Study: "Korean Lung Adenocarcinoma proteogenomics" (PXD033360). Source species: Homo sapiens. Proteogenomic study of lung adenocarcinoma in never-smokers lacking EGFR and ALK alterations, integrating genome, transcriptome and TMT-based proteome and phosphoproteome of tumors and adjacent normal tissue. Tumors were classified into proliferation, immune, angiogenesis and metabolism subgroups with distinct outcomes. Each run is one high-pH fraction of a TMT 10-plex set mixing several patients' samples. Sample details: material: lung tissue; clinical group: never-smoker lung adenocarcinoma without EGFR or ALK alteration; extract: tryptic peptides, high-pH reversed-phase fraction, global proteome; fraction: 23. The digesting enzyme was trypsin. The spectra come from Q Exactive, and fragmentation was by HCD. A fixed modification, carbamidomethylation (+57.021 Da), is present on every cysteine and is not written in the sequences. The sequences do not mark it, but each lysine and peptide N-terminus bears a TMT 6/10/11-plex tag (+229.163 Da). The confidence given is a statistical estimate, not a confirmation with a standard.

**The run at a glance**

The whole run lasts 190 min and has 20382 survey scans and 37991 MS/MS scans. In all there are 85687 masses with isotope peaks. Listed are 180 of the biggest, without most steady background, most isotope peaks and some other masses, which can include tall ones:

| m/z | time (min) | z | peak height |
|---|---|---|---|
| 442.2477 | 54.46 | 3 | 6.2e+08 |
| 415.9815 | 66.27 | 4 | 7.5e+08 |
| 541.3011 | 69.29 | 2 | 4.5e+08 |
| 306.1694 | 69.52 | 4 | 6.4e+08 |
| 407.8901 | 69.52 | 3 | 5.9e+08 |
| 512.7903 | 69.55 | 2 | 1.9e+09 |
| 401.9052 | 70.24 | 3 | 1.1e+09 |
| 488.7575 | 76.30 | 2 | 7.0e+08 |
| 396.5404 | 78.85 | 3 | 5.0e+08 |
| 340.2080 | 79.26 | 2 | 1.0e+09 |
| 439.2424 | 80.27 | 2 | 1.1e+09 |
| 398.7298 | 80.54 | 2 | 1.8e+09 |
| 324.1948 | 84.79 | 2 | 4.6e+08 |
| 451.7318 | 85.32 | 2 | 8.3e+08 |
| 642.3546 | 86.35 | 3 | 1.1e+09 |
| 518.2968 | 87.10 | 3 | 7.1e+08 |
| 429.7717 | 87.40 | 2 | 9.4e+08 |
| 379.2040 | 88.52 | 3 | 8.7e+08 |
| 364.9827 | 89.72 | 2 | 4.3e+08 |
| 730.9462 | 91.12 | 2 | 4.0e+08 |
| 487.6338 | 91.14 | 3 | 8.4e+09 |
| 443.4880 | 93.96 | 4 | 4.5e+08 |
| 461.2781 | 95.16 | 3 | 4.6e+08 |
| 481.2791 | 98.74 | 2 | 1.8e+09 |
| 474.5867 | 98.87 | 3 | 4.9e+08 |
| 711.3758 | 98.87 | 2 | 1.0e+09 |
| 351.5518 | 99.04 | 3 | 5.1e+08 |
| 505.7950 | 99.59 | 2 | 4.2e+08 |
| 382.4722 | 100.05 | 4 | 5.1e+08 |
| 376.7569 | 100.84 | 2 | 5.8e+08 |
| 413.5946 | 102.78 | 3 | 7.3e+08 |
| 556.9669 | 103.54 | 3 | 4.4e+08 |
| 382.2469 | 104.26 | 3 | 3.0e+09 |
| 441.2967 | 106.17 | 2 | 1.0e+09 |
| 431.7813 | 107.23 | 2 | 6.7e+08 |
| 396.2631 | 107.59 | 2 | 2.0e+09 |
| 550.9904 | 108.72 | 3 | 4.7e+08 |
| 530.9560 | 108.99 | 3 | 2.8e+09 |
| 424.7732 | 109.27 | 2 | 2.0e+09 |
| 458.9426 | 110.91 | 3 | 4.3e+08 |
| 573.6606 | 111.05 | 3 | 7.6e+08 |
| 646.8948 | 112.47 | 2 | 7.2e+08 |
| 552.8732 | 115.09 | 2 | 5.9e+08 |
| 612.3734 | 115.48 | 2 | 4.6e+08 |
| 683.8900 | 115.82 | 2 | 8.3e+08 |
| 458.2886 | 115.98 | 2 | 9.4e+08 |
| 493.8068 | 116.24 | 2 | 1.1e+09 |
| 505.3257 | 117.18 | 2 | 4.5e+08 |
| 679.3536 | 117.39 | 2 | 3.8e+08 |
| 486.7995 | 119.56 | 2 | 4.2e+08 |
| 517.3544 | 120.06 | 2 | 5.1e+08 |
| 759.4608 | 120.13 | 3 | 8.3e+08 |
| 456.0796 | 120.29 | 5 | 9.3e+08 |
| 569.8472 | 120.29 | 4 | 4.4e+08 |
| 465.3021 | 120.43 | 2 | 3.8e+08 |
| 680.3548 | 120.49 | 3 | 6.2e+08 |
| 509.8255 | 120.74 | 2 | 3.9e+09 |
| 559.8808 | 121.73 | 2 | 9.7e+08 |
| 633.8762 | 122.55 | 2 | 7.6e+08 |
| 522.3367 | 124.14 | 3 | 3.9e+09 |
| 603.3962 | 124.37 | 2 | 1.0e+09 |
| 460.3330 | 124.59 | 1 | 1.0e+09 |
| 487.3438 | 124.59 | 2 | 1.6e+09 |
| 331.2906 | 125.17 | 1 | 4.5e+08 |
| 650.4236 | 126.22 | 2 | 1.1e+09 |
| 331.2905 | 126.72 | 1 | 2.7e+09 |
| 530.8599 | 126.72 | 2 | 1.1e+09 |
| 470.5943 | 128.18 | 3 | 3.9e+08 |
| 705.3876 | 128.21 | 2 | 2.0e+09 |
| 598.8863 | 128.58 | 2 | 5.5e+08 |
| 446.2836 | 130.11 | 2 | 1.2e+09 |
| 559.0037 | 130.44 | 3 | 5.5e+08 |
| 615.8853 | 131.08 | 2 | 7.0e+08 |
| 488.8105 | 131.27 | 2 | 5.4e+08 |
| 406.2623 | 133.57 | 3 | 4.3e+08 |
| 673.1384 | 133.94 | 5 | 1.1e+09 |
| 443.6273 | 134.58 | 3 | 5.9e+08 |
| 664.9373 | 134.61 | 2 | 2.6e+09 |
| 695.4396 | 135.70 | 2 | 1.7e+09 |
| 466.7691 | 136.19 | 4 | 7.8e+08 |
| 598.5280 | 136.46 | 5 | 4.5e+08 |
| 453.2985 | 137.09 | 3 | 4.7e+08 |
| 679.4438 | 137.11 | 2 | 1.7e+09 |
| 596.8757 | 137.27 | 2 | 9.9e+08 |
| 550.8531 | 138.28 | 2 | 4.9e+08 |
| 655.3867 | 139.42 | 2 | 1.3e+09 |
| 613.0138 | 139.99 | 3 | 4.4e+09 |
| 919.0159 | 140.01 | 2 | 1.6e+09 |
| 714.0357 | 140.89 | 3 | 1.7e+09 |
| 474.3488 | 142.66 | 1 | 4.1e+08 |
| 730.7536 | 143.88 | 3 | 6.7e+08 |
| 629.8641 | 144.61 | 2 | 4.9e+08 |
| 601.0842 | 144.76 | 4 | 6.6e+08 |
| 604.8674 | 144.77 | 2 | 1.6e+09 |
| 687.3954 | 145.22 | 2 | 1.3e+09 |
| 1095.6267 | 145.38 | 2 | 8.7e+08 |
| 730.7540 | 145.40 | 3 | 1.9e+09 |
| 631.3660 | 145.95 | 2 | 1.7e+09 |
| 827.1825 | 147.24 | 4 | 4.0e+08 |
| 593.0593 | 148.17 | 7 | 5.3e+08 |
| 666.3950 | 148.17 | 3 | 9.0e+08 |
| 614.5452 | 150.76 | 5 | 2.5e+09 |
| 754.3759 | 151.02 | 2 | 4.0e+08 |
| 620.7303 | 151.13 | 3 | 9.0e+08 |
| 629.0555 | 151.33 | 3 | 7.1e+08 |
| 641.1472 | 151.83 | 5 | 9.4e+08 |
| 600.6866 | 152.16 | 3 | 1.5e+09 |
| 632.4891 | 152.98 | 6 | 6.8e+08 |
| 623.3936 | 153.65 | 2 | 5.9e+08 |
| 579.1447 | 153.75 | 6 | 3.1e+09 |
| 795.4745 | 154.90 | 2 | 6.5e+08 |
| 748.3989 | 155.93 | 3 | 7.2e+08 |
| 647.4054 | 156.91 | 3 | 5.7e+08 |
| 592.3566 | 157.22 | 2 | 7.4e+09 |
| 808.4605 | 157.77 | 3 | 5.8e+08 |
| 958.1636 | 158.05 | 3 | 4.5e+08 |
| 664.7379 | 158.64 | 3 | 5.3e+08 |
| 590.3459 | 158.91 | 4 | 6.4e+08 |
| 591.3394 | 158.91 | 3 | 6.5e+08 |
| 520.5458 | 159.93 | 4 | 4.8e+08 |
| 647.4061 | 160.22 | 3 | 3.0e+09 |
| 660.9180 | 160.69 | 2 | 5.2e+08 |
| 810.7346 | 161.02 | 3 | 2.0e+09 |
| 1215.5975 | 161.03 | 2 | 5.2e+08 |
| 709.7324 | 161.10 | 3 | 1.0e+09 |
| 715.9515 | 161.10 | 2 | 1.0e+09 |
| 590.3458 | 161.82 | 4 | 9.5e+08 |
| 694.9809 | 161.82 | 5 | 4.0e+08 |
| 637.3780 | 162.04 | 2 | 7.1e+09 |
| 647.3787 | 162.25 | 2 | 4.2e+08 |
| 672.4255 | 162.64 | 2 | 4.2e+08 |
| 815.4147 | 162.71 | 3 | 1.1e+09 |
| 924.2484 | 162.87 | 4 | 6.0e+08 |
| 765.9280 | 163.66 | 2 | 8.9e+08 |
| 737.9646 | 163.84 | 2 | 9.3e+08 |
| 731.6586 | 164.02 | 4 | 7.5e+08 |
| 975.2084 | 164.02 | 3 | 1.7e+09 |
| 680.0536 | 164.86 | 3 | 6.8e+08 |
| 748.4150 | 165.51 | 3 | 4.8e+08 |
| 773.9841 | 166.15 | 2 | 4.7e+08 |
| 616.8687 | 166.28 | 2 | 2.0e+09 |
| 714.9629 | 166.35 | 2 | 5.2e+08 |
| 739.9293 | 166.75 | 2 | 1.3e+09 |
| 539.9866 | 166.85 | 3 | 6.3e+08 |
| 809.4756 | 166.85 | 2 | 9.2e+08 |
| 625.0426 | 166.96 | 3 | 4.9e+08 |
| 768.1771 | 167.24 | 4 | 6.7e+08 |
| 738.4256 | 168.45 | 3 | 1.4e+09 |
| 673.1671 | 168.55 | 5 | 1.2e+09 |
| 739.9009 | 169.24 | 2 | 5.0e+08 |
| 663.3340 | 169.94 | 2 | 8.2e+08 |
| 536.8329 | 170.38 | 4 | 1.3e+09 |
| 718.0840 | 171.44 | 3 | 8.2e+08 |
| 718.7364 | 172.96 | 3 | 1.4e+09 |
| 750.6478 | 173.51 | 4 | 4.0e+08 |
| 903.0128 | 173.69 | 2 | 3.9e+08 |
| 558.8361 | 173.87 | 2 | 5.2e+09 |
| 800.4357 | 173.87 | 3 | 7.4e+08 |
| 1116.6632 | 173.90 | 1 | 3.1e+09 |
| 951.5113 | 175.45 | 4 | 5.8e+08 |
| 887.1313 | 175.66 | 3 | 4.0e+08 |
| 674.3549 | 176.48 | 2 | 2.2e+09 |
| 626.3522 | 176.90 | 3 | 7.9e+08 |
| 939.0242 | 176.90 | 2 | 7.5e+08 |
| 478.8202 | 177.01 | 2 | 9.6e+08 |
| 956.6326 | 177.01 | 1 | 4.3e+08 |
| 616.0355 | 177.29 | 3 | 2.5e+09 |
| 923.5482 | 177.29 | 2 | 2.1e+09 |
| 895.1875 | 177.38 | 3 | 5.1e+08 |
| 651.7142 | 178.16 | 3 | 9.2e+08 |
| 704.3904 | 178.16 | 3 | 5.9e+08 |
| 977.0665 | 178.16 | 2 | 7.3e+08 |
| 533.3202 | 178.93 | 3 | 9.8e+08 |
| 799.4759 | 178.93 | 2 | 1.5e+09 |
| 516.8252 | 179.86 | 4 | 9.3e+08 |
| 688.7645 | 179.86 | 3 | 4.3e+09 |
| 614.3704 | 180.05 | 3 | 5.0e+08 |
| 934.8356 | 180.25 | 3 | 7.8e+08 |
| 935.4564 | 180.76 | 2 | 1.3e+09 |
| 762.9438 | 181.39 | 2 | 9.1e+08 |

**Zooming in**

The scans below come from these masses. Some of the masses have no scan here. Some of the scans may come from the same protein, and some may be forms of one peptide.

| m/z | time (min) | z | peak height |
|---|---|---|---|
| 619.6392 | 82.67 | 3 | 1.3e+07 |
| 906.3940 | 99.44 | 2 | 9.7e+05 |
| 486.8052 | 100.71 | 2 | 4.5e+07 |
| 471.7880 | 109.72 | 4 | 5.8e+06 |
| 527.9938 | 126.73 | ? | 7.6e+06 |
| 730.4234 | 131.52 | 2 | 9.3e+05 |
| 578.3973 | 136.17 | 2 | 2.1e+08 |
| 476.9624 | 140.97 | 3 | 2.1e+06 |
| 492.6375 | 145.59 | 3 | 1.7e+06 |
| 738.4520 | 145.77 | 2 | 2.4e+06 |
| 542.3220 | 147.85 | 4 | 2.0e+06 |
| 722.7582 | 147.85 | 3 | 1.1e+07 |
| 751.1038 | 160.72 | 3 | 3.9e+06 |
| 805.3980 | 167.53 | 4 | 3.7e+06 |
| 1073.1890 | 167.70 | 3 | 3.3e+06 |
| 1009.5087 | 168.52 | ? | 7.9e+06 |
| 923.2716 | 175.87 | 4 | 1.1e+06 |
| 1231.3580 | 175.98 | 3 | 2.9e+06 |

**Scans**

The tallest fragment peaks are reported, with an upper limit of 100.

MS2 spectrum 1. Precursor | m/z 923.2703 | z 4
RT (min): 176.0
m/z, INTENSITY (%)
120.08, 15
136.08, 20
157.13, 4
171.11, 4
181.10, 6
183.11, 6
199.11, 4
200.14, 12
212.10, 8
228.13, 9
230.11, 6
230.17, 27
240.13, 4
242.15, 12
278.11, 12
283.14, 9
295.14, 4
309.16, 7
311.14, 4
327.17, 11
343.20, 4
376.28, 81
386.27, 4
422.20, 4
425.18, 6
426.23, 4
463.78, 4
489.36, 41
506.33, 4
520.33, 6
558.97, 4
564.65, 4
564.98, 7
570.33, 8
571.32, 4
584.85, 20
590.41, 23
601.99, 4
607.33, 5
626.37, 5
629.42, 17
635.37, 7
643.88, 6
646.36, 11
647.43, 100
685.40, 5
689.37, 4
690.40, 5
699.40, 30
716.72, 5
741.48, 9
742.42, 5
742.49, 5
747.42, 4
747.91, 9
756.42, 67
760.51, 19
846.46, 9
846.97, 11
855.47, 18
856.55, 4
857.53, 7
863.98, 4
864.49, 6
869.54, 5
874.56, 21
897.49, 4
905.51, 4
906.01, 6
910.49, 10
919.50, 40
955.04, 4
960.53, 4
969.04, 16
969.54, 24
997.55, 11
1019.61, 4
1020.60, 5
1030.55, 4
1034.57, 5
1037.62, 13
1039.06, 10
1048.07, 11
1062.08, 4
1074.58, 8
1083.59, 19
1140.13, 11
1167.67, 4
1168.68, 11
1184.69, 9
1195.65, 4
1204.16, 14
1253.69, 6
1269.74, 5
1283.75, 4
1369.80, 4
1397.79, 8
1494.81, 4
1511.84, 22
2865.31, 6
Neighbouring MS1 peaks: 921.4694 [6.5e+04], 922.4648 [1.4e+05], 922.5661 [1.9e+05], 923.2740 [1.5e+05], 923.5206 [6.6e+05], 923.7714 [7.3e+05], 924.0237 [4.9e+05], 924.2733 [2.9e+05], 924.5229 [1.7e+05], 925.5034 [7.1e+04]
Putative IDs:
#1 RLLEQGLETQNPTQVGTALQVFYNLGTLK | 99%
Ions assigned: 120.08 [immonium F]; 136.08 [immonium Y]; 171.11 [int(GL)]; 181.10 [int(PT-H2O)]; 199.11 [int(PT)]; 200.14 [int(QV-CO)]; 212.10 [int(NP)]; 228.13 [int(QV)]; 230.11 [int(TQ)]; 230.17 [whole tag]; 242.15 [int(LQ)]; 278.11 [int(YN)]; 283.14 [int(FY-CO)]; 309.16 [int(PTQ-H2O)]; 311.14 [int(FY)]; 327.17 [int(PTQ)]; 343.20 [int(GTAL)]; 376.28 [y1]; 386.27 [b1]; 425.18 [int(FYN)]; 426.23 [int(PTQV)]; 463.78 [b6++]; 489.36 [y2]; 520.33 [b7++]; 584.85 [b8++]; 590.41 [y3]; 626.37 [b9-H2O++]; 629.42 [y4-H2O]; 635.37 [b9++]; 647.43 [y4]; 690.40 [b10-H2O++]; 699.40 [b10++]; 741.48 [b4]; 747.42 [b11-H2O++]; 747.91 [b11-NH3++]; 756.42 [b11++]; 760.51 [y5]; 846.46 [b13-H2O++]; 846.97 [b13-NH3++]; 855.47 [b13++]; 856.55 [y6-H2O]; 857.53 [y6-NH3]; 869.54 [b5]; 874.56 [y6]; 910.49 [b14-H2O++]; 919.50 [b14++]; 969.04 [b15++]; 969.54 [b15++ isotope]; 997.55 [b16++]; 1019.61 [y7-H2O]; 1037.62 [y7]; 1039.06 [b17-H2O++]; 1048.07 [b17++]; 1074.58 [b18-H2O++]; 1083.59 [b18++]; 1140.13 [b19++]; 1167.67 [y8-NH3]; 1168.68 [b8]; 1184.69 [y8]; 1195.65 [b20-NH3++]; 1204.16 [b20++]; 1253.69 [b21++]; 1269.74 [b9]; 1283.75 [y9]; 1369.80 [a10]; 1397.79 [b10]; 1494.81 [b11-NH3]; 1511.84 [b11]

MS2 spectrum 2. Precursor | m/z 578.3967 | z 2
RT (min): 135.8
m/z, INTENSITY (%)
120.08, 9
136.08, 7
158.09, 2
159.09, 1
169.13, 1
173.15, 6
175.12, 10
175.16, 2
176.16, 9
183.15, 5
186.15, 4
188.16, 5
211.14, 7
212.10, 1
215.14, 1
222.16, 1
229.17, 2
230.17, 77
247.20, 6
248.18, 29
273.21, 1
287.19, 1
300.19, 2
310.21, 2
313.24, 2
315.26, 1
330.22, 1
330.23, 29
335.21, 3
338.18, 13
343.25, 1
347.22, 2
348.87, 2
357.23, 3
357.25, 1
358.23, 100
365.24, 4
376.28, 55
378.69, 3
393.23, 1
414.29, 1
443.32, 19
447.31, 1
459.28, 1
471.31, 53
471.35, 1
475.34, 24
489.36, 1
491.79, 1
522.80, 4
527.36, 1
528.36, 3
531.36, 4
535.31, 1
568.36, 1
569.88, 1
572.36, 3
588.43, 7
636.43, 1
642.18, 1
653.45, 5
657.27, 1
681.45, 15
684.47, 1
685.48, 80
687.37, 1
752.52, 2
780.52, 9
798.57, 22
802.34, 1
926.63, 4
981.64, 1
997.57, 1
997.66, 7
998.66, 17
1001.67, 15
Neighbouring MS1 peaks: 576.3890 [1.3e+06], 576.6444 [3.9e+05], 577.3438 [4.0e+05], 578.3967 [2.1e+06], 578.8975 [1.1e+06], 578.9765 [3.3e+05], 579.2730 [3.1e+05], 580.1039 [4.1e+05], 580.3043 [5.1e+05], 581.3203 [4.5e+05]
Putative IDs:
#1 AGLPVIK | 80%
#2 something unlisted | 20%
Ions assigned: 183.15 [int(LP-CO)]; 211.14 [int(LP)]; 230.17 [whole tag]; 273.21 [a1]; 310.21 [int(LPV)]; 330.23 [a2]; 358.23 [b2]; 376.28 [y1]; 443.32 [a3]; 471.31 [b3]; 471.35 [y2-H2O]; 489.36 [y2]; 568.36 [b4]; 569.88 [parent-NH3++]; 588.43 [y3]; 685.48 [y4]; 752.52 [a6]; 780.52 [b6]; 798.57 [y5]

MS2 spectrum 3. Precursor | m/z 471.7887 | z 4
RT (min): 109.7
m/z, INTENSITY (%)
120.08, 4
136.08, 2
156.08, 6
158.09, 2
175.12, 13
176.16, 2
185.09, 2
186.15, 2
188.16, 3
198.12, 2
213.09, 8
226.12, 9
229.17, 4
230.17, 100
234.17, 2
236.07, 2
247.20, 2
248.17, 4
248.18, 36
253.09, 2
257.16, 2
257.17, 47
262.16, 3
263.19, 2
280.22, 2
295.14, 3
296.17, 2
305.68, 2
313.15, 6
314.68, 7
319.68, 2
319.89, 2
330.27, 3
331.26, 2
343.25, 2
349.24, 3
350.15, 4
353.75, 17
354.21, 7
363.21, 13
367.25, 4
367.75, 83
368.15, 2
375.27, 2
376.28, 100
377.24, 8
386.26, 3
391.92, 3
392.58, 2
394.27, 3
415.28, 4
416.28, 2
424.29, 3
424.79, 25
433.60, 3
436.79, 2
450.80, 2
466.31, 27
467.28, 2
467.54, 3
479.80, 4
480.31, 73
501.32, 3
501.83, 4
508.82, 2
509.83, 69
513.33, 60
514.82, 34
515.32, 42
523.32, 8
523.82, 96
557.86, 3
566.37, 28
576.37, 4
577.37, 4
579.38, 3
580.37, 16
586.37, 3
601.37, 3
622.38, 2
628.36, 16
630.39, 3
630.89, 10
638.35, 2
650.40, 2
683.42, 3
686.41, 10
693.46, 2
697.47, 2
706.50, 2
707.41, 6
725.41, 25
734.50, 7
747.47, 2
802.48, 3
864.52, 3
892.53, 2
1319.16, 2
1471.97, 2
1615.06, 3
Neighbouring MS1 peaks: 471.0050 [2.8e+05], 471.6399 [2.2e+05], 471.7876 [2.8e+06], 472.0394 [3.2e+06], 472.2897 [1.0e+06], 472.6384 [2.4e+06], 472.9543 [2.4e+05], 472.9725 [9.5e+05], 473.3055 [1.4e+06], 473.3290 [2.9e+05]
Putative IDs:
#1 FKPQSLPDHK | 99%
Ions assigned: 120.08 [immonium F]; 185.09 [int(PD-CO)]; 198.12 [int(PQ-CO)]; 213.09 [int(PD)]; 226.12 [int(PQ)]; 230.17 [whole tag]; 253.09 [int(DH)]; 257.17 [y2++]; 295.14 [int(PQS-H2O)]; 305.68 [y3-H2O++]; 313.15 [int(PQS)]; 314.68 [y3++]; 349.24 [a1]; 350.15 [int(PDH)]; 354.21 [y4-H2O++]; 363.21 [y4++]; 367.75 [b2++]; 376.28 [y1]; 377.24 [b1]; 416.28 [b3++]; 467.28 [parent-H2O++++]; 467.54 [parent-H2O++++ isotope]; 480.31 [b4++]; 513.33 [y2]; 514.82 [b5-H2O++]; 515.32 [b5-H2O++ isotope]; 523.82 [b5++]; 580.37 [b6++]; 628.36 [y3]; 686.41 [b8++]; 706.50 [a2]; 707.41 [y4-H2O]; 725.41 [y4]; 734.50 [b2]

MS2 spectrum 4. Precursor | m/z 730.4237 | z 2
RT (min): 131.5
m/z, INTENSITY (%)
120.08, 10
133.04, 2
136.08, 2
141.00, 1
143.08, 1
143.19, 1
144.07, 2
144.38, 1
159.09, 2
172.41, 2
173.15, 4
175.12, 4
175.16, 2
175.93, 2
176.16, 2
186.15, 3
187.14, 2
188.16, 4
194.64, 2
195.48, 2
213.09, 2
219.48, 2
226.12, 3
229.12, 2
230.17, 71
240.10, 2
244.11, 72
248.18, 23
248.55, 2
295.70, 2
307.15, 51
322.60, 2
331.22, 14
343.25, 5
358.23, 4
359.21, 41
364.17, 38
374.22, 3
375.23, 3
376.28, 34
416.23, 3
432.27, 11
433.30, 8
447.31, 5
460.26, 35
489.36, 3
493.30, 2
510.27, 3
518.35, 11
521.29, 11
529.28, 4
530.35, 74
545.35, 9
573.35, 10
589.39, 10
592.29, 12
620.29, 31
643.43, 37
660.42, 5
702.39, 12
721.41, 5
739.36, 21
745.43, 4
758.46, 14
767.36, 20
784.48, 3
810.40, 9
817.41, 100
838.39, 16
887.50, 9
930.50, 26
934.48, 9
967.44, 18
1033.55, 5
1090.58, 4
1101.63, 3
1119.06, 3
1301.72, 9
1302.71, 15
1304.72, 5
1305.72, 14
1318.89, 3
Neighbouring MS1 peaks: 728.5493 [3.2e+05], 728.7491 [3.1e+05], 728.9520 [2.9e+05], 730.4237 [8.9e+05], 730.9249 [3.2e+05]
Putative IDs:
#1 ETIEDLPGK | 99%
Ions assigned: 229.12 [int(DL)]; 230.17 [whole tag]; 331.22 [a1]; 359.21 [b1]; 376.28 [y1]; 432.27 [a2]; 433.30 [y2]; 460.26 [b2]; 530.35 [y3]; 545.35 [a3]; 573.35 [b3]; 643.43 [y4]; 702.39 [b4]; 721.41 [parent-H2O++]; 758.46 [y5]; 817.41 [b5]; 887.50 [y6]; 930.50 [b6]; 1101.63 [y8]

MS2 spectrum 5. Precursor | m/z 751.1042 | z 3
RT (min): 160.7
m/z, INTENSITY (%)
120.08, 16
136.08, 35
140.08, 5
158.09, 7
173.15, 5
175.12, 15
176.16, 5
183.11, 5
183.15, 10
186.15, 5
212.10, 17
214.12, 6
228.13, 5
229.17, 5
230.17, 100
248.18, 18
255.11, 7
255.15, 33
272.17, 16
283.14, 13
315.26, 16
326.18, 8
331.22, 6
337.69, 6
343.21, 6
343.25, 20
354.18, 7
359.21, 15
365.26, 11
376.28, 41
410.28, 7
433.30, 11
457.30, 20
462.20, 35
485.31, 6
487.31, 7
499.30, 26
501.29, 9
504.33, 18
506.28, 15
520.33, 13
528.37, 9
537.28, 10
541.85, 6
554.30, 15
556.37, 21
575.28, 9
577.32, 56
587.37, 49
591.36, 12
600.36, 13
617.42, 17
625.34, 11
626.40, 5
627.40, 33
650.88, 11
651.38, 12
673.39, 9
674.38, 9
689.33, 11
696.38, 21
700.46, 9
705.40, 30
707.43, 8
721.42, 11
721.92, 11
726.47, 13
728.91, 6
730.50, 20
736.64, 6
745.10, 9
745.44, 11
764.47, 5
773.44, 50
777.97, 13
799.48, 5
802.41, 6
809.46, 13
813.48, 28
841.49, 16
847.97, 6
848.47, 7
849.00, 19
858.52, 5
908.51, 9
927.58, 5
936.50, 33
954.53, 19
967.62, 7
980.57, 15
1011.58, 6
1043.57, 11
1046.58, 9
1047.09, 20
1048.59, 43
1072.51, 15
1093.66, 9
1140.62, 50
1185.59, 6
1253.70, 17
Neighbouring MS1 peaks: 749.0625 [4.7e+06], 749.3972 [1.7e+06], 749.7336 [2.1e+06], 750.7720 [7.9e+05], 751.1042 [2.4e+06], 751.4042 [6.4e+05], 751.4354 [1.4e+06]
Putative IDs:
#1 EFAPVYPIM(ox)VQLLQK with an M+1 precursor | 90%
#2 EFAPVYP(ox)IMVQLLQK with an M+1 precursor | 10%
The doubt is over which residue is modified.
Ions assigned for the first candidate: 120.08 [immonium F]; 136.08 [immonium Y]; 230.17 [whole tag]; 331.22 [a1]; 359.21 [b1]; 376.28 [y1]; 487.31 [y2-NH3]; 504.33 [y2]; 506.28 [b2]; 577.32 [b3]; 617.42 [y3]; 674.38 [b4]; 730.50 [y4]; 745.10 [parent-NH3+++]; 745.44 [a5]; 773.44 [b5]; 908.51 [a6]; 936.50 [b6]
Likely interfering peptide: INVAVDRLPSFLAAPNAPR, charge 3, m/z 750.77; its peaks: 175.12 [y1]; 272.17 [y2]; 343.21 [y3]; 457.30 [b2]; 554.30 [y5]; 556.37 [b3]; 625.34 [y6]; 627.40 [b4]; 696.38 [y7]; 726.47 [b5]; 809.46 [y8]; 1043.57 [y10]; 1140.62 [y11]; 1253.70 [y12]

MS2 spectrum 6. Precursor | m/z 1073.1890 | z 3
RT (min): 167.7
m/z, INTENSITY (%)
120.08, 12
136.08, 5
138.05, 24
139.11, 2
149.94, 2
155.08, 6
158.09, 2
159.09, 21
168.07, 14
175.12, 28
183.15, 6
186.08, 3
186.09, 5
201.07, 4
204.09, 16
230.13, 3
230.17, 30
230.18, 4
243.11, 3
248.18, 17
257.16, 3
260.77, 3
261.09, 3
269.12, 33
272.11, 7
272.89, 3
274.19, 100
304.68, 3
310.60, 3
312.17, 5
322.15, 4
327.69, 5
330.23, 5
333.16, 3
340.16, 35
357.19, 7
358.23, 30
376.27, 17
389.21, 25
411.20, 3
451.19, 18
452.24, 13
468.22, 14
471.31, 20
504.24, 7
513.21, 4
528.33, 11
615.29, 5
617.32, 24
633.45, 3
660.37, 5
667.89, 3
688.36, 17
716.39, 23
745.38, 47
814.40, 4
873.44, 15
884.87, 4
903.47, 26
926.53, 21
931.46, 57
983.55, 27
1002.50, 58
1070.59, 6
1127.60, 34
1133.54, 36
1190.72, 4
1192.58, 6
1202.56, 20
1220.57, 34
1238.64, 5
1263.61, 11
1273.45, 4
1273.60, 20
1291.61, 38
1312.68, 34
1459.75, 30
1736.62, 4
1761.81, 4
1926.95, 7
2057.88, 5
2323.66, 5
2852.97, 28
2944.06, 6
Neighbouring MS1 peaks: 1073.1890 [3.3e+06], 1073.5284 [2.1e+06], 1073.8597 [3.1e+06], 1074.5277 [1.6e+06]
Putative IDs:
#1 QLGCGWAMSAPGNAQFGQGSGPIVLDDVR | 90%
Ions assigned: 120.08 [immonium F]; 155.08 [int(PG)]; 158.09 [y1-NH3]; 159.09 [immonium W]; 175.12 [y1]; 186.09 [int(NA)]; 230.17 [whole tag]; 243.11 [int(GNA)]; 257.16 [y2-NH3]; 269.12 [int(PGN)]; 274.19 [y2]; 330.23 [a1]; 333.16 [int(QFG)]; 340.16 [int(APGN)]; 358.23 [b1]; 389.21 [y3]; 468.22 [int(PGNAQ)]; 471.31 [b2]; 504.24 [y4]; 528.33 [b3]; 617.32 [y5]; 660.37 [a4]; 688.36 [b4]; 716.39 [y6]; 745.38 [b5]; 903.47 [a6]; 926.53 [y8]; 931.46 [b6]; 983.55 [y9]; 1002.50 [b7]; 1070.59 [y10]; 1127.60 [y11]; 1133.54 [b8]; 1192.58 [a9]; 1202.56 [b9-H2O]; 1220.57 [b9]; 1238.64 [y12-NH3]; 1263.61 [a10]; 1273.60 [b10-H2O]; 1291.61 [b10]; 1312.68 [y13]; 1459.75 [y14]; 1926.95 [y19]

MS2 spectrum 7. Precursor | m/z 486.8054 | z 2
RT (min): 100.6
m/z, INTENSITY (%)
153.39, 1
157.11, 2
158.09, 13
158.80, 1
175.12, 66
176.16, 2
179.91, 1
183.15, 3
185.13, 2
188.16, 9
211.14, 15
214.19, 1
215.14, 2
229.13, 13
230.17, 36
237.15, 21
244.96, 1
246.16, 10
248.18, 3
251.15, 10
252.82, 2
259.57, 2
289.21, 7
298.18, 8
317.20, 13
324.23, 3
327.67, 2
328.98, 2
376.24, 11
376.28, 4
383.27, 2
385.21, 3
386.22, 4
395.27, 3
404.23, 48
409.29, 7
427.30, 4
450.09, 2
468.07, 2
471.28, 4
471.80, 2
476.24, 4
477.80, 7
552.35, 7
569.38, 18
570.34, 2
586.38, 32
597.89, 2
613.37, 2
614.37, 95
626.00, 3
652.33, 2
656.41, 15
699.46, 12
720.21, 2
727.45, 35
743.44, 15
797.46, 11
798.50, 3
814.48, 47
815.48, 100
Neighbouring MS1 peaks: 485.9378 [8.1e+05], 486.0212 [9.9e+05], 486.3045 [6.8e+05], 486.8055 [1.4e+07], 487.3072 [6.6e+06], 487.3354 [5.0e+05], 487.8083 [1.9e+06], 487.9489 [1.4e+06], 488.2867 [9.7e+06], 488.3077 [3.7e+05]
Putative IDs:
#1 SSPLIAR | 80%
#2 SSPILAR | 10%
The sequence fits with Ile and with Leu.
Ions assigned for the first candidate: 157.11 [y1-H2O]; 158.09 [y1-NH3]; 175.12 [y1]; 183.15 [int(PL-CO)]; 185.13 [int(IA)]; 211.14 [int(PL)]; 229.13 [y2-NH3]; 230.17 [whole tag]; 246.16 [y2]; 289.21 [a1]; 298.18 [int(SPL)]; 317.20 [b1]; 324.23 [int(PLI)]; 376.24 [a2]; 386.22 [b2-H2O]; 395.27 [int(PLIA)]; 404.23 [b2]; 477.80 [parent-H2O++]; 552.35 [y5-NH3]; 569.38 [y5]; 586.38 [a4]; 614.37 [b4]; 656.41 [y6]; 699.46 [a5]; 727.45 [b5]; 798.50 [b6]

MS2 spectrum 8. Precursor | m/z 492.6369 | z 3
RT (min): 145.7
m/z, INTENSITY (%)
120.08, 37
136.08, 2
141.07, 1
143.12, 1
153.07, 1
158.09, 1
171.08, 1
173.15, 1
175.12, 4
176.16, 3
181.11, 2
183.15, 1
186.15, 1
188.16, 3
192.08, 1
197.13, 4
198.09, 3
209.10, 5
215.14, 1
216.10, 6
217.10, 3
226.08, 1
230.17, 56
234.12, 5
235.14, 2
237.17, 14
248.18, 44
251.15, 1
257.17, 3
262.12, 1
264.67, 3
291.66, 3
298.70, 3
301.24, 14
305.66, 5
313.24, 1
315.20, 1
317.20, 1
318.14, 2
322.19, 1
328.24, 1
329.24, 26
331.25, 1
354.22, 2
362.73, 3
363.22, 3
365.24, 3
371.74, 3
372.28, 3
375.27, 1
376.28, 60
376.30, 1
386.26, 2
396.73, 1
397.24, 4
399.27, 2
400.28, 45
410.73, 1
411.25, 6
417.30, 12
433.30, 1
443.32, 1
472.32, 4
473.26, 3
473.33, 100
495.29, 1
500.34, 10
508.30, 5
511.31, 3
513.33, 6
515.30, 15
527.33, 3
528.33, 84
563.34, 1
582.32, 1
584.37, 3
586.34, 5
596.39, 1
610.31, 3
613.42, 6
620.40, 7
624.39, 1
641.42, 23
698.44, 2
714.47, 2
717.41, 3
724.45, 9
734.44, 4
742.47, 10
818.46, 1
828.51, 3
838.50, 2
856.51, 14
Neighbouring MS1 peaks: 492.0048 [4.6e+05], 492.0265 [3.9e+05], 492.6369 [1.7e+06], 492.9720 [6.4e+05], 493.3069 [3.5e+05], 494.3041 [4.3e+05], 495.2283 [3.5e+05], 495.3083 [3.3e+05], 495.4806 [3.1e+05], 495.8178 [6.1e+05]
Putative IDs:
#1 VAQLTNFPK | 99%
Ions assigned: 120.08 [immonium F]; 197.13 [int(LT-H2O)]; 198.09 [int(TN-H2O)]; 215.14 [int(LT)]; 216.10 [int(TN)]; 230.17 [whole tag]; 234.12 [int(NF-CO)]; 237.17 [y2++]; 262.12 [int(NF)]; 301.24 [a1]; 329.24 [b1]; 372.28 [a2]; 376.28 [y1]; 400.28 [b2]; 473.33 [y2]; 500.34 [a3]; 511.31 [b3-NH3]; 528.33 [b3]; 613.42 [a4]; 620.40 [y3]; 624.39 [b4-NH3]; 641.42 [b4]; 714.47 [a5]; 717.41 [y4-NH3]; 724.45 [b5-H2O]; 734.44 [y4]; 742.47 [b5]; 818.46 [y5-NH3]; 828.51 [a6]; 838.50 [b6-H2O]; 856.51 [b6]

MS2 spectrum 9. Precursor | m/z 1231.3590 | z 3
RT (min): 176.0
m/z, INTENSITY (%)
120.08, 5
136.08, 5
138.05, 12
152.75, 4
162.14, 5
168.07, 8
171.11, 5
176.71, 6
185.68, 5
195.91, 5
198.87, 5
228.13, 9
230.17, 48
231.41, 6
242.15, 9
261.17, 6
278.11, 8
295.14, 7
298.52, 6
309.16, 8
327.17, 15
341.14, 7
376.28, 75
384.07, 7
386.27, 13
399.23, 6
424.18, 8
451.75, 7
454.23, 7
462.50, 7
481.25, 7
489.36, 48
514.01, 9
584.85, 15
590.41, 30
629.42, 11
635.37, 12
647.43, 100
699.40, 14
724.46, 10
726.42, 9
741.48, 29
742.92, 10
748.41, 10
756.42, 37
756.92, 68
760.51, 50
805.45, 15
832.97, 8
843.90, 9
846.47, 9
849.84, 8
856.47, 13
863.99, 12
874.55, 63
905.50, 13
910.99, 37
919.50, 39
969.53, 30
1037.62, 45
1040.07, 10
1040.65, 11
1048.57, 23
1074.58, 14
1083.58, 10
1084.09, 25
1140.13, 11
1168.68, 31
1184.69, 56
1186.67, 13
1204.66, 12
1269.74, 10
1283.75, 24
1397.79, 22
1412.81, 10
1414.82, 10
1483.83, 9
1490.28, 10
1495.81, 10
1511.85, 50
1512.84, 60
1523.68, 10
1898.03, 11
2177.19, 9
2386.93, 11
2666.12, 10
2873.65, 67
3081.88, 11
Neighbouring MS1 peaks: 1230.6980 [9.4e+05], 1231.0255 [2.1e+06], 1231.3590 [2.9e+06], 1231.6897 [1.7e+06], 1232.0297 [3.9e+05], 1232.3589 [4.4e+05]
Putative IDs:
#1 RLLEQGLETQN(deam)PTQVGTALQVFYNLGTLK with an M+1 precursor | 45%
#2 RLLEQGLETQNPTQVGTALQVFYNLGTLK with an M+2 precursor | 30%
#3 RLLEQGLETQNPTQVGTALQ(deam)VFYNLGTLK with an M+1 precursor | 10%
#4 something unlisted | 15%
Either deamidation, or the instrument picked a heavier isotope.
Ions assigned for the first candidate: 120.08 [immonium F]; 136.08 [immonium Y]; 171.11 [int(GL)]; 228.13 [int(QV)]; 230.17 [whole tag]; 242.15 [int(LQ)]; 278.11 [int(YN)]; 309.16 [int(PTQ-H2O)]; 327.17 [int(PTQ)]; 341.14 [int(QN(deam)P)]; 376.28 [y1]; 386.27 [b1]; 489.36 [y2]; 584.85 [b8++]; 590.41 [y3]; 629.42 [y4-H2O]; 635.37 [b9++]; 647.43 [y4]; 699.40 [b10++]; 724.46 [b4-NH3]; 741.48 [b4]; 748.41 [b11-NH3++]; 756.92 [b11++]; 760.51 [y5]; 805.45 [b12++]; 874.55 [y6]; 910.99 [b14-H2O++]; 969.53 [b15++]; 1037.62 [y7]; 1048.57 [b17++]; 1084.09 [b18++]; 1168.68 [b8]; 1184.69 [y8]; 1204.66 [b20++]; 1269.74 [b9]; 1283.75 [y9]; 1397.79 [b10]; 1495.81 [b11-NH3]; 1512.84 [b11]

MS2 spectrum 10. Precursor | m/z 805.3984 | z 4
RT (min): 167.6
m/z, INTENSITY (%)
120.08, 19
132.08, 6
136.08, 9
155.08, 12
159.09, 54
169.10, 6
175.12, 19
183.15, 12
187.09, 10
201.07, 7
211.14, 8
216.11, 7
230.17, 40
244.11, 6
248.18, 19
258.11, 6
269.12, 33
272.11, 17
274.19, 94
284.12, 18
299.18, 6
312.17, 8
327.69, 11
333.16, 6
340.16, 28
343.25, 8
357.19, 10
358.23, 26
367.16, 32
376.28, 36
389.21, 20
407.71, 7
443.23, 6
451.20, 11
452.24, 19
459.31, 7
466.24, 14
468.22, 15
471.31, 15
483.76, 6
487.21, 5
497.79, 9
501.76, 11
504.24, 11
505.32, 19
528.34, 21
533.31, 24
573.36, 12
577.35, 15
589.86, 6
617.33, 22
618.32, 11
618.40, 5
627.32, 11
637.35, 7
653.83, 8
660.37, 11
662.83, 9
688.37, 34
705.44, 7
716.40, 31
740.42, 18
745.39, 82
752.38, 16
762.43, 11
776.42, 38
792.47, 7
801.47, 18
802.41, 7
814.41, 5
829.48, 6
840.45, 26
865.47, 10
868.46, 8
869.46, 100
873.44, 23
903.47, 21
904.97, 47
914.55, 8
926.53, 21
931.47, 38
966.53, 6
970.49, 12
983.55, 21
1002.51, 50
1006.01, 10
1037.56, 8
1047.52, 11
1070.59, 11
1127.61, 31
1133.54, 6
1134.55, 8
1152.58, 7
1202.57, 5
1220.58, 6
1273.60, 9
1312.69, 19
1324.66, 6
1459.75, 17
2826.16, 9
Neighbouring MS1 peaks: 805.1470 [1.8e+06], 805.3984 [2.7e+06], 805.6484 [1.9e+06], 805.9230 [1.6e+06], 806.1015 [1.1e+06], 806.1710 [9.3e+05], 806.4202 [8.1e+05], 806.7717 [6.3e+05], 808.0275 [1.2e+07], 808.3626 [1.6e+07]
Putative IDs:
#1 QLGCGWAMSAPGNAQFGQGSGPIVLDDVR with an M+1 precursor | 95%
Ions assigned: 120.08 [immonium F]; 155.08 [int(PG)]; 159.09 [immonium W]; 169.10 [int(AP)]; 175.12 [y1]; 183.15 [int(PI-CO)]; 211.14 [int(PI)]; 230.17 [whole tag]; 244.11 [y4-NH3++]; 269.12 [int(PGN)]; 274.19 [y2]; 333.16 [int(QFG)]; 340.16 [int(APGN)]; 358.23 [b1]; 389.21 [y3]; 468.22 [int(PGNAQ)]; 471.31 [b2]; 487.21 [y4-NH3]; 504.24 [y4]; 528.34 [b3]; 617.33 [y5]; 660.37 [a4]; 688.37 [b4]; 716.40 [y6]; 745.39 [b5]; 829.48 [y7]; 903.47 [a6]; 926.53 [y8]; 931.47 [b6]; 966.53 [y9-NH3]; 983.55 [y9]; 1002.51 [b7]; 1070.59 [y10]; 1127.61 [y11]; 1133.54 [b8]; 1134.55 [b8 isotope]; 1202.57 [b9-H2O]; 1220.58 [b9]; 1273.60 [b10-H2O]; 1312.69 [y13]; 1459.75 [y14]

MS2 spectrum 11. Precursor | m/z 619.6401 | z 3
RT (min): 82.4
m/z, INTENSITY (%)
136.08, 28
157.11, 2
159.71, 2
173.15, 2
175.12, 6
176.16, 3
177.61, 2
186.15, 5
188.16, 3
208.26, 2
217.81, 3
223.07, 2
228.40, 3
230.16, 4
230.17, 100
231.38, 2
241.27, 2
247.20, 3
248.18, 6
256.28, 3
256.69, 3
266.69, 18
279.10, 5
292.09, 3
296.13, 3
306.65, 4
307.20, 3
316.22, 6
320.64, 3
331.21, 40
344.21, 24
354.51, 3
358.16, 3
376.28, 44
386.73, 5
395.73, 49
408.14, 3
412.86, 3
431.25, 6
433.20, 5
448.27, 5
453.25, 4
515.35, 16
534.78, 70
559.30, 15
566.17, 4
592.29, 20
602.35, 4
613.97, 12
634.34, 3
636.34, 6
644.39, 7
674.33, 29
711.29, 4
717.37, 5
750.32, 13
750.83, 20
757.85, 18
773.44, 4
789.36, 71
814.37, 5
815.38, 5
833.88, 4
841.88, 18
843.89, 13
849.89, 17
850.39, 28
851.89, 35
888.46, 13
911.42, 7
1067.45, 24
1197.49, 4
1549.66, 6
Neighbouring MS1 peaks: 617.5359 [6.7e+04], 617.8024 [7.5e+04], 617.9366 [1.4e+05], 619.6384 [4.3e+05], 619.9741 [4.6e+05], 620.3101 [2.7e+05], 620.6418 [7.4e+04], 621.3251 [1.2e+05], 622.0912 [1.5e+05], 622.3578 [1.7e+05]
Putative IDs:
#1 NSQDDYDEERK | 99%
Ions assigned: 136.08 [immonium Y]; 230.17 [whole tag]; 266.69 [y2++]; 279.10 [int(DY)]; 316.22 [a1]; 331.21 [y3++]; 344.21 [b1]; 376.28 [y1]; 386.73 [y4-H2O++]; 395.73 [y4++]; 408.14 [int(YDE)]; 431.25 [b2]; 453.25 [y5++]; 515.35 [y2-NH3]; 534.78 [y6++]; 559.30 [b3]; 592.29 [y7++]; 613.97 [parent-NH3+++]; 644.39 [y3-NH3]; 674.33 [b4]; 773.44 [y4-NH3]; 789.36 [b5]; 888.46 [y5-NH3]; 1067.45 [b7]

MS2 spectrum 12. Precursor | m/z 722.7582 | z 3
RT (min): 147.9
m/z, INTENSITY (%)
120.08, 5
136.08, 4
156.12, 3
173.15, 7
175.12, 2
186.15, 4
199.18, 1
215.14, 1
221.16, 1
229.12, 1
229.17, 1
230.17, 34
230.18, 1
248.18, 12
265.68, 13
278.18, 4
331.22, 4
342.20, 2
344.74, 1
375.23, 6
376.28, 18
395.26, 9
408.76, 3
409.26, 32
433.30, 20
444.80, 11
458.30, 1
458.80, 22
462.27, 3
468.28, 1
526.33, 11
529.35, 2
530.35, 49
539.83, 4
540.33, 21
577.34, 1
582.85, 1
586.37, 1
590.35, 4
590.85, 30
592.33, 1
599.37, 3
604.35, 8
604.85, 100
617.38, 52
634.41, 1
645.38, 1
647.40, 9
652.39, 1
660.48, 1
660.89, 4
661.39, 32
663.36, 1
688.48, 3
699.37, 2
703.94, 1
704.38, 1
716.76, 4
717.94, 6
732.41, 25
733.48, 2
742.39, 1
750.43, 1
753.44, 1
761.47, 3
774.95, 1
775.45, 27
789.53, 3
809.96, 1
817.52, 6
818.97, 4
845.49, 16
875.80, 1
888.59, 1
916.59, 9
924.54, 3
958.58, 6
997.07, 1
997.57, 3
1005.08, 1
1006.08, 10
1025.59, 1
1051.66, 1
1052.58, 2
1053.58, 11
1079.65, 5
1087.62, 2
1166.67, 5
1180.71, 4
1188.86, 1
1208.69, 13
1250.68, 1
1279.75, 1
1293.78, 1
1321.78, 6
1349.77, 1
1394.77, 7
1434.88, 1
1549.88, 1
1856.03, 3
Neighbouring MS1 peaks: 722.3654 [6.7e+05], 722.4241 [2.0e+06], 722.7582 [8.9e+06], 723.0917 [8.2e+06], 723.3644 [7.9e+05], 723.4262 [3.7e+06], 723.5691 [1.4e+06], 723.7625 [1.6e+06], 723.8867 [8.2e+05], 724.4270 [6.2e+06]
Putative IDs:
#1 TKEVYELLDSPGK | 99%
Ions assigned: 136.08 [immonium Y]; 229.12 [int(EV)]; 230.17 [whole tag]; 265.68 [y3++]; 331.22 [b1]; 342.20 [int(LLD)]; 344.74 [b2++]; 376.28 [y1]; 409.26 [b3++]; 433.30 [y2]; 458.80 [b4++]; 530.35 [y3]; 540.33 [b5++]; 586.37 [int(KEV)]; 599.37 [y4-H2O]; 604.85 [b6++]; 617.38 [y4]; 652.39 [b7-H2O++]; 660.48 [a2]; 661.39 [b7++]; 688.48 [b2]; 716.76 [parent-H2O+++]; 717.94 [b8++]; 732.41 [y5]; 775.45 [b9++]; 789.53 [a3]; 809.96 [b10-H2O++]; 817.52 [b3]; 818.97 [b10++]; 845.49 [y6]; 888.59 [a4]; 916.59 [b4]; 958.58 [y7]; 1051.66 [a5]; 1079.65 [b5]; 1087.62 [y8]; 1208.69 [b6]; 1250.68 [y9]; 1293.78 [a7]; 1321.78 [b7]; 1549.88 [b9]

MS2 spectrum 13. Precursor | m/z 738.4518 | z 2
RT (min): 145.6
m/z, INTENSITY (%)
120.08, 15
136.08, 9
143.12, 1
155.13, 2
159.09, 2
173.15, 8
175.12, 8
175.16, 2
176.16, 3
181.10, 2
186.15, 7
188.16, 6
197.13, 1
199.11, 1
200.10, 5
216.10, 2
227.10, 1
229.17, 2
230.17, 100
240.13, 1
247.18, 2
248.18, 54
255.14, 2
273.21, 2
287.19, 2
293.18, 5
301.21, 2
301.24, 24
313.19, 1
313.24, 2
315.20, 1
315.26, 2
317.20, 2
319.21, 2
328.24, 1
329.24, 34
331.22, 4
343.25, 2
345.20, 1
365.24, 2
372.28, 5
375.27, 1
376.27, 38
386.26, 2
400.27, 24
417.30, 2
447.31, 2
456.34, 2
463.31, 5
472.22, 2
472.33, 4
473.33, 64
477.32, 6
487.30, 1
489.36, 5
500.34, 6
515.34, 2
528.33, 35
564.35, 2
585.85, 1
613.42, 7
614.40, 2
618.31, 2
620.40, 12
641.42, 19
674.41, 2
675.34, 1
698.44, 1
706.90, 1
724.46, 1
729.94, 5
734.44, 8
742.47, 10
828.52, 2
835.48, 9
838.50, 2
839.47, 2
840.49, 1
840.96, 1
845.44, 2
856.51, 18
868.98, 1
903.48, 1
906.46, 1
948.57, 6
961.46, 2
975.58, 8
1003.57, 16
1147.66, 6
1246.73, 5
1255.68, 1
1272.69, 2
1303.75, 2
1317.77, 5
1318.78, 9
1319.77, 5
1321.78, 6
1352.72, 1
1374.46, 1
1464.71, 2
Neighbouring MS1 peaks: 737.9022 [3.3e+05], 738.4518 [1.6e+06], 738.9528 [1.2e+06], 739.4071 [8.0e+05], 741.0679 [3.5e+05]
The same neutral mass as scan 8, at another charge and at about the same time. Shared peaks include that scan's b3, b4, b5, b6, y1, y2, y3 and y4.
Putative IDs:
#1 VAQLTNFPK | 99%
Ions assigned: 120.08 [immonium F]; 200.10 [int(AQ)]; 216.10 [int(TN)]; 230.17 [whole tag]; 301.24 [a1]; 313.19 [int(AQL)]; 329.24 [b1]; 372.28 [a2]; 376.27 [y1]; 400.27 [b2]; 473.33 [y2]; 500.34 [a3]; 528.33 [b3]; 613.42 [a4]; 620.40 [y3]; 641.42 [b4]; 724.46 [b5-H2O]; 729.94 [parent-NH3++]; 734.44 [y4]; 742.47 [b5]; 835.48 [y5]; 838.50 [b6-H2O]; 856.51 [b6]; 948.57 [y6]; 975.58 [a7]; 1003.57 [b7]; 1147.66 [y8]

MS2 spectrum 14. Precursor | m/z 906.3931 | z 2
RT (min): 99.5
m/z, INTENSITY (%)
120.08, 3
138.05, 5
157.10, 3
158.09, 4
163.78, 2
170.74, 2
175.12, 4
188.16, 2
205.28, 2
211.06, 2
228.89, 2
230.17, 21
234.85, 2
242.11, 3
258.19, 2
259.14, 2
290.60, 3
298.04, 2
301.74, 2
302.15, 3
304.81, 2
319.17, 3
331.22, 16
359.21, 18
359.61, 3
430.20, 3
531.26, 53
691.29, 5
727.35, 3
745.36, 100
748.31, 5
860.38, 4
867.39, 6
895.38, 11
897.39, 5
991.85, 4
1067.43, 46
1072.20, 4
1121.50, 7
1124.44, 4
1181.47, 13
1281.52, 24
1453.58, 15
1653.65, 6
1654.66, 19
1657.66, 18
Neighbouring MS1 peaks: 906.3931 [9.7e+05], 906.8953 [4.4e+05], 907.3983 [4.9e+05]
Putative IDs:
#1 EGDCGFGDGGPSGASGR | 99%
Ions assigned: 120.08 [immonium F]; 158.09 [y1-NH3]; 175.12 [y1]; 230.17 [whole tag]; 242.11 [int(GPS)]; 302.15 [y3-NH3]; 319.17 [y3]; 331.22 [a1]; 359.21 [b1]; 430.20 [y5-NH3]; 531.26 [b3]; 691.29 [b4]; 727.35 [y9-H2O]; 745.36 [y9]; 748.31 [b5]; 860.38 [y10]; 867.39 [a6]; 895.38 [b6]; 897.39 [parent-H2O++]; 1067.43 [b8]; 1121.50 [y13]; 1124.44 [b9]; 1181.47 [b10]; 1281.52 [y14]; 1453.58 [y16]

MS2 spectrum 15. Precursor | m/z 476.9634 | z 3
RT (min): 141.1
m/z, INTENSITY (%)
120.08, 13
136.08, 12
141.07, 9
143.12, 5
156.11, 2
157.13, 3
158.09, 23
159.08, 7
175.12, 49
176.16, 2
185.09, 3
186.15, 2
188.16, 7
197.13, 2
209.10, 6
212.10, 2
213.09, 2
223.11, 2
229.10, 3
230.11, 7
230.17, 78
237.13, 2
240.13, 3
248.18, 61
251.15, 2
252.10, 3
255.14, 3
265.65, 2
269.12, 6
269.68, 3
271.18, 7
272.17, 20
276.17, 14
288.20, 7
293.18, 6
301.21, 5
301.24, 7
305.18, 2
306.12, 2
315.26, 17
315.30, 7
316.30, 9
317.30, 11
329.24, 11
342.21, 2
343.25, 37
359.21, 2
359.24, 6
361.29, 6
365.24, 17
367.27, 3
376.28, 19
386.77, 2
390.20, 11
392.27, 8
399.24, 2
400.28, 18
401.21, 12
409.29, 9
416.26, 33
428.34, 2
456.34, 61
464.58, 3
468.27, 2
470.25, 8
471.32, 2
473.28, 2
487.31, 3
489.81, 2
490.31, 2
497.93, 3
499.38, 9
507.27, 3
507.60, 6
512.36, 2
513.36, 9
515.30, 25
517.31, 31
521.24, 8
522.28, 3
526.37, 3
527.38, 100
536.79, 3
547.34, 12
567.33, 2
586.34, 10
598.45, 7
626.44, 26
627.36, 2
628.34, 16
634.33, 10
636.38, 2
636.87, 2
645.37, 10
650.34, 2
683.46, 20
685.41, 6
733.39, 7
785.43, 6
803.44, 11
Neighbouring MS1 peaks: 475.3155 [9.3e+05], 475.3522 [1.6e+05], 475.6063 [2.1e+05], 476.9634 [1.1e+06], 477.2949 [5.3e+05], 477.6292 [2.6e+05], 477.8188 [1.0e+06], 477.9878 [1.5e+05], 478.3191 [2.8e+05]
Putative IDs:
#1 ILAVGTQTGALR | 99%
Ions assigned: 141.07 [int(GT-H2O)]; 158.09 [y1-NH3]; 159.08 [int(GT)]; 175.12 [y1]; 212.10 [int(TQ-H2O)]; 230.11 [int(TQ)]; 230.17 [whole tag]; 271.18 [y2-NH3]; 288.20 [y2]; 315.26 [a1]; 342.21 [y3-NH3]; 343.25 [b1]; 359.24 [y3]; 399.24 [y4-NH3]; 416.26 [y4]; 428.34 [a2]; 456.34 [b2]; 499.38 [a3]; 517.31 [y5]; 527.38 [b3]; 598.45 [a4]; 626.44 [b4]; 627.36 [y6-H2O]; 628.34 [y6-NH3]; 645.37 [y6]; 683.46 [b5]; 785.43 [y8-H2O]; 803.44 [y8]

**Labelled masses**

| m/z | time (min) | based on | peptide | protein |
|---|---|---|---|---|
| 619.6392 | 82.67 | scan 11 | NSQDDYDEERK | SRP72 |
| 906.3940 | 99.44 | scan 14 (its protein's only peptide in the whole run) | EGDCGFGDGGPSGASGR | CPD (rests on one peptide) |
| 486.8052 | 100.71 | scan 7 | SSPLIAR (I or L uncertain) | DMBT1 (or a close relative) |
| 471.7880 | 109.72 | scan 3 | FKPQSLPDHK | FUCA1 |
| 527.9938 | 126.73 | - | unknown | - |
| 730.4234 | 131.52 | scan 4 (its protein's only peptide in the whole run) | ETIEDLPGK | ABCC4 (rests on one peptide) |
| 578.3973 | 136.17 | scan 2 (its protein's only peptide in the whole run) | AGLPVIK (uncertain) | CMYA5, if the peptide is right (rests on one peptide) |
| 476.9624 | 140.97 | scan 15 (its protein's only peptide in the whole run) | ILAVGTQTGALR | STXBP5 (rests on one peptide) |
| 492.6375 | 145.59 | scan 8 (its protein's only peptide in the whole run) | VAQLTNFPK | POGZ (rests on one peptide) |
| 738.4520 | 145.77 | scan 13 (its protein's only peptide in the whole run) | VAQLTNFPK | POGZ (rests on one peptide) |
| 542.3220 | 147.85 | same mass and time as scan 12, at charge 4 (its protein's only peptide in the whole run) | TKEVYELLDSPGK | PAICS (rests on one peptide) |
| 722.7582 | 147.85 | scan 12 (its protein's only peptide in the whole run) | TKEVYELLDSPGK | PAICS (rests on one peptide) |
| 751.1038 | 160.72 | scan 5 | EFAPVYPIM(ox)VQLLQK with an M+1 precursor (site uncertain) | COG5 |
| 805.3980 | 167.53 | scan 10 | QLGCGWAMSAPGNAQFGQGSGPIVLDDVR with an M+1 precursor | DMBT1 |
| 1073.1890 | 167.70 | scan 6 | QLGCGWAMSAPGNAQFGQGSGPIVLDDVR | DMBT1 |
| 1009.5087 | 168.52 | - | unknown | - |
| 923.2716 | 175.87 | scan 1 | RLLEQGLETQNPTQVGTALQVFYNLGTLK | COG5 |
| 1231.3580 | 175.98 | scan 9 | RLLEQGLETQN(deam)PTQVGTALQVFYNLGTLK with an M+1 precursor (uncertain) | COG5 |

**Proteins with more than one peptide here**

- Scans 1, 5 and 9: 2 peptides of Conserved oligomeric Golgi complex subunit 5 (COG5, Q9UP83). These scans cover residues 245-273 and 840-854 of its 860 residues.
- Scans 6, 7 and 10: 2 peptides of Scavenger receptor cysteine-rich domain-containing protein DMBT1 (DMBT1, Q9UGM3). These scans cover residues 274-302 and 2073-2079 of its 2413 residues. 1 of the peptides could also come from a close relative.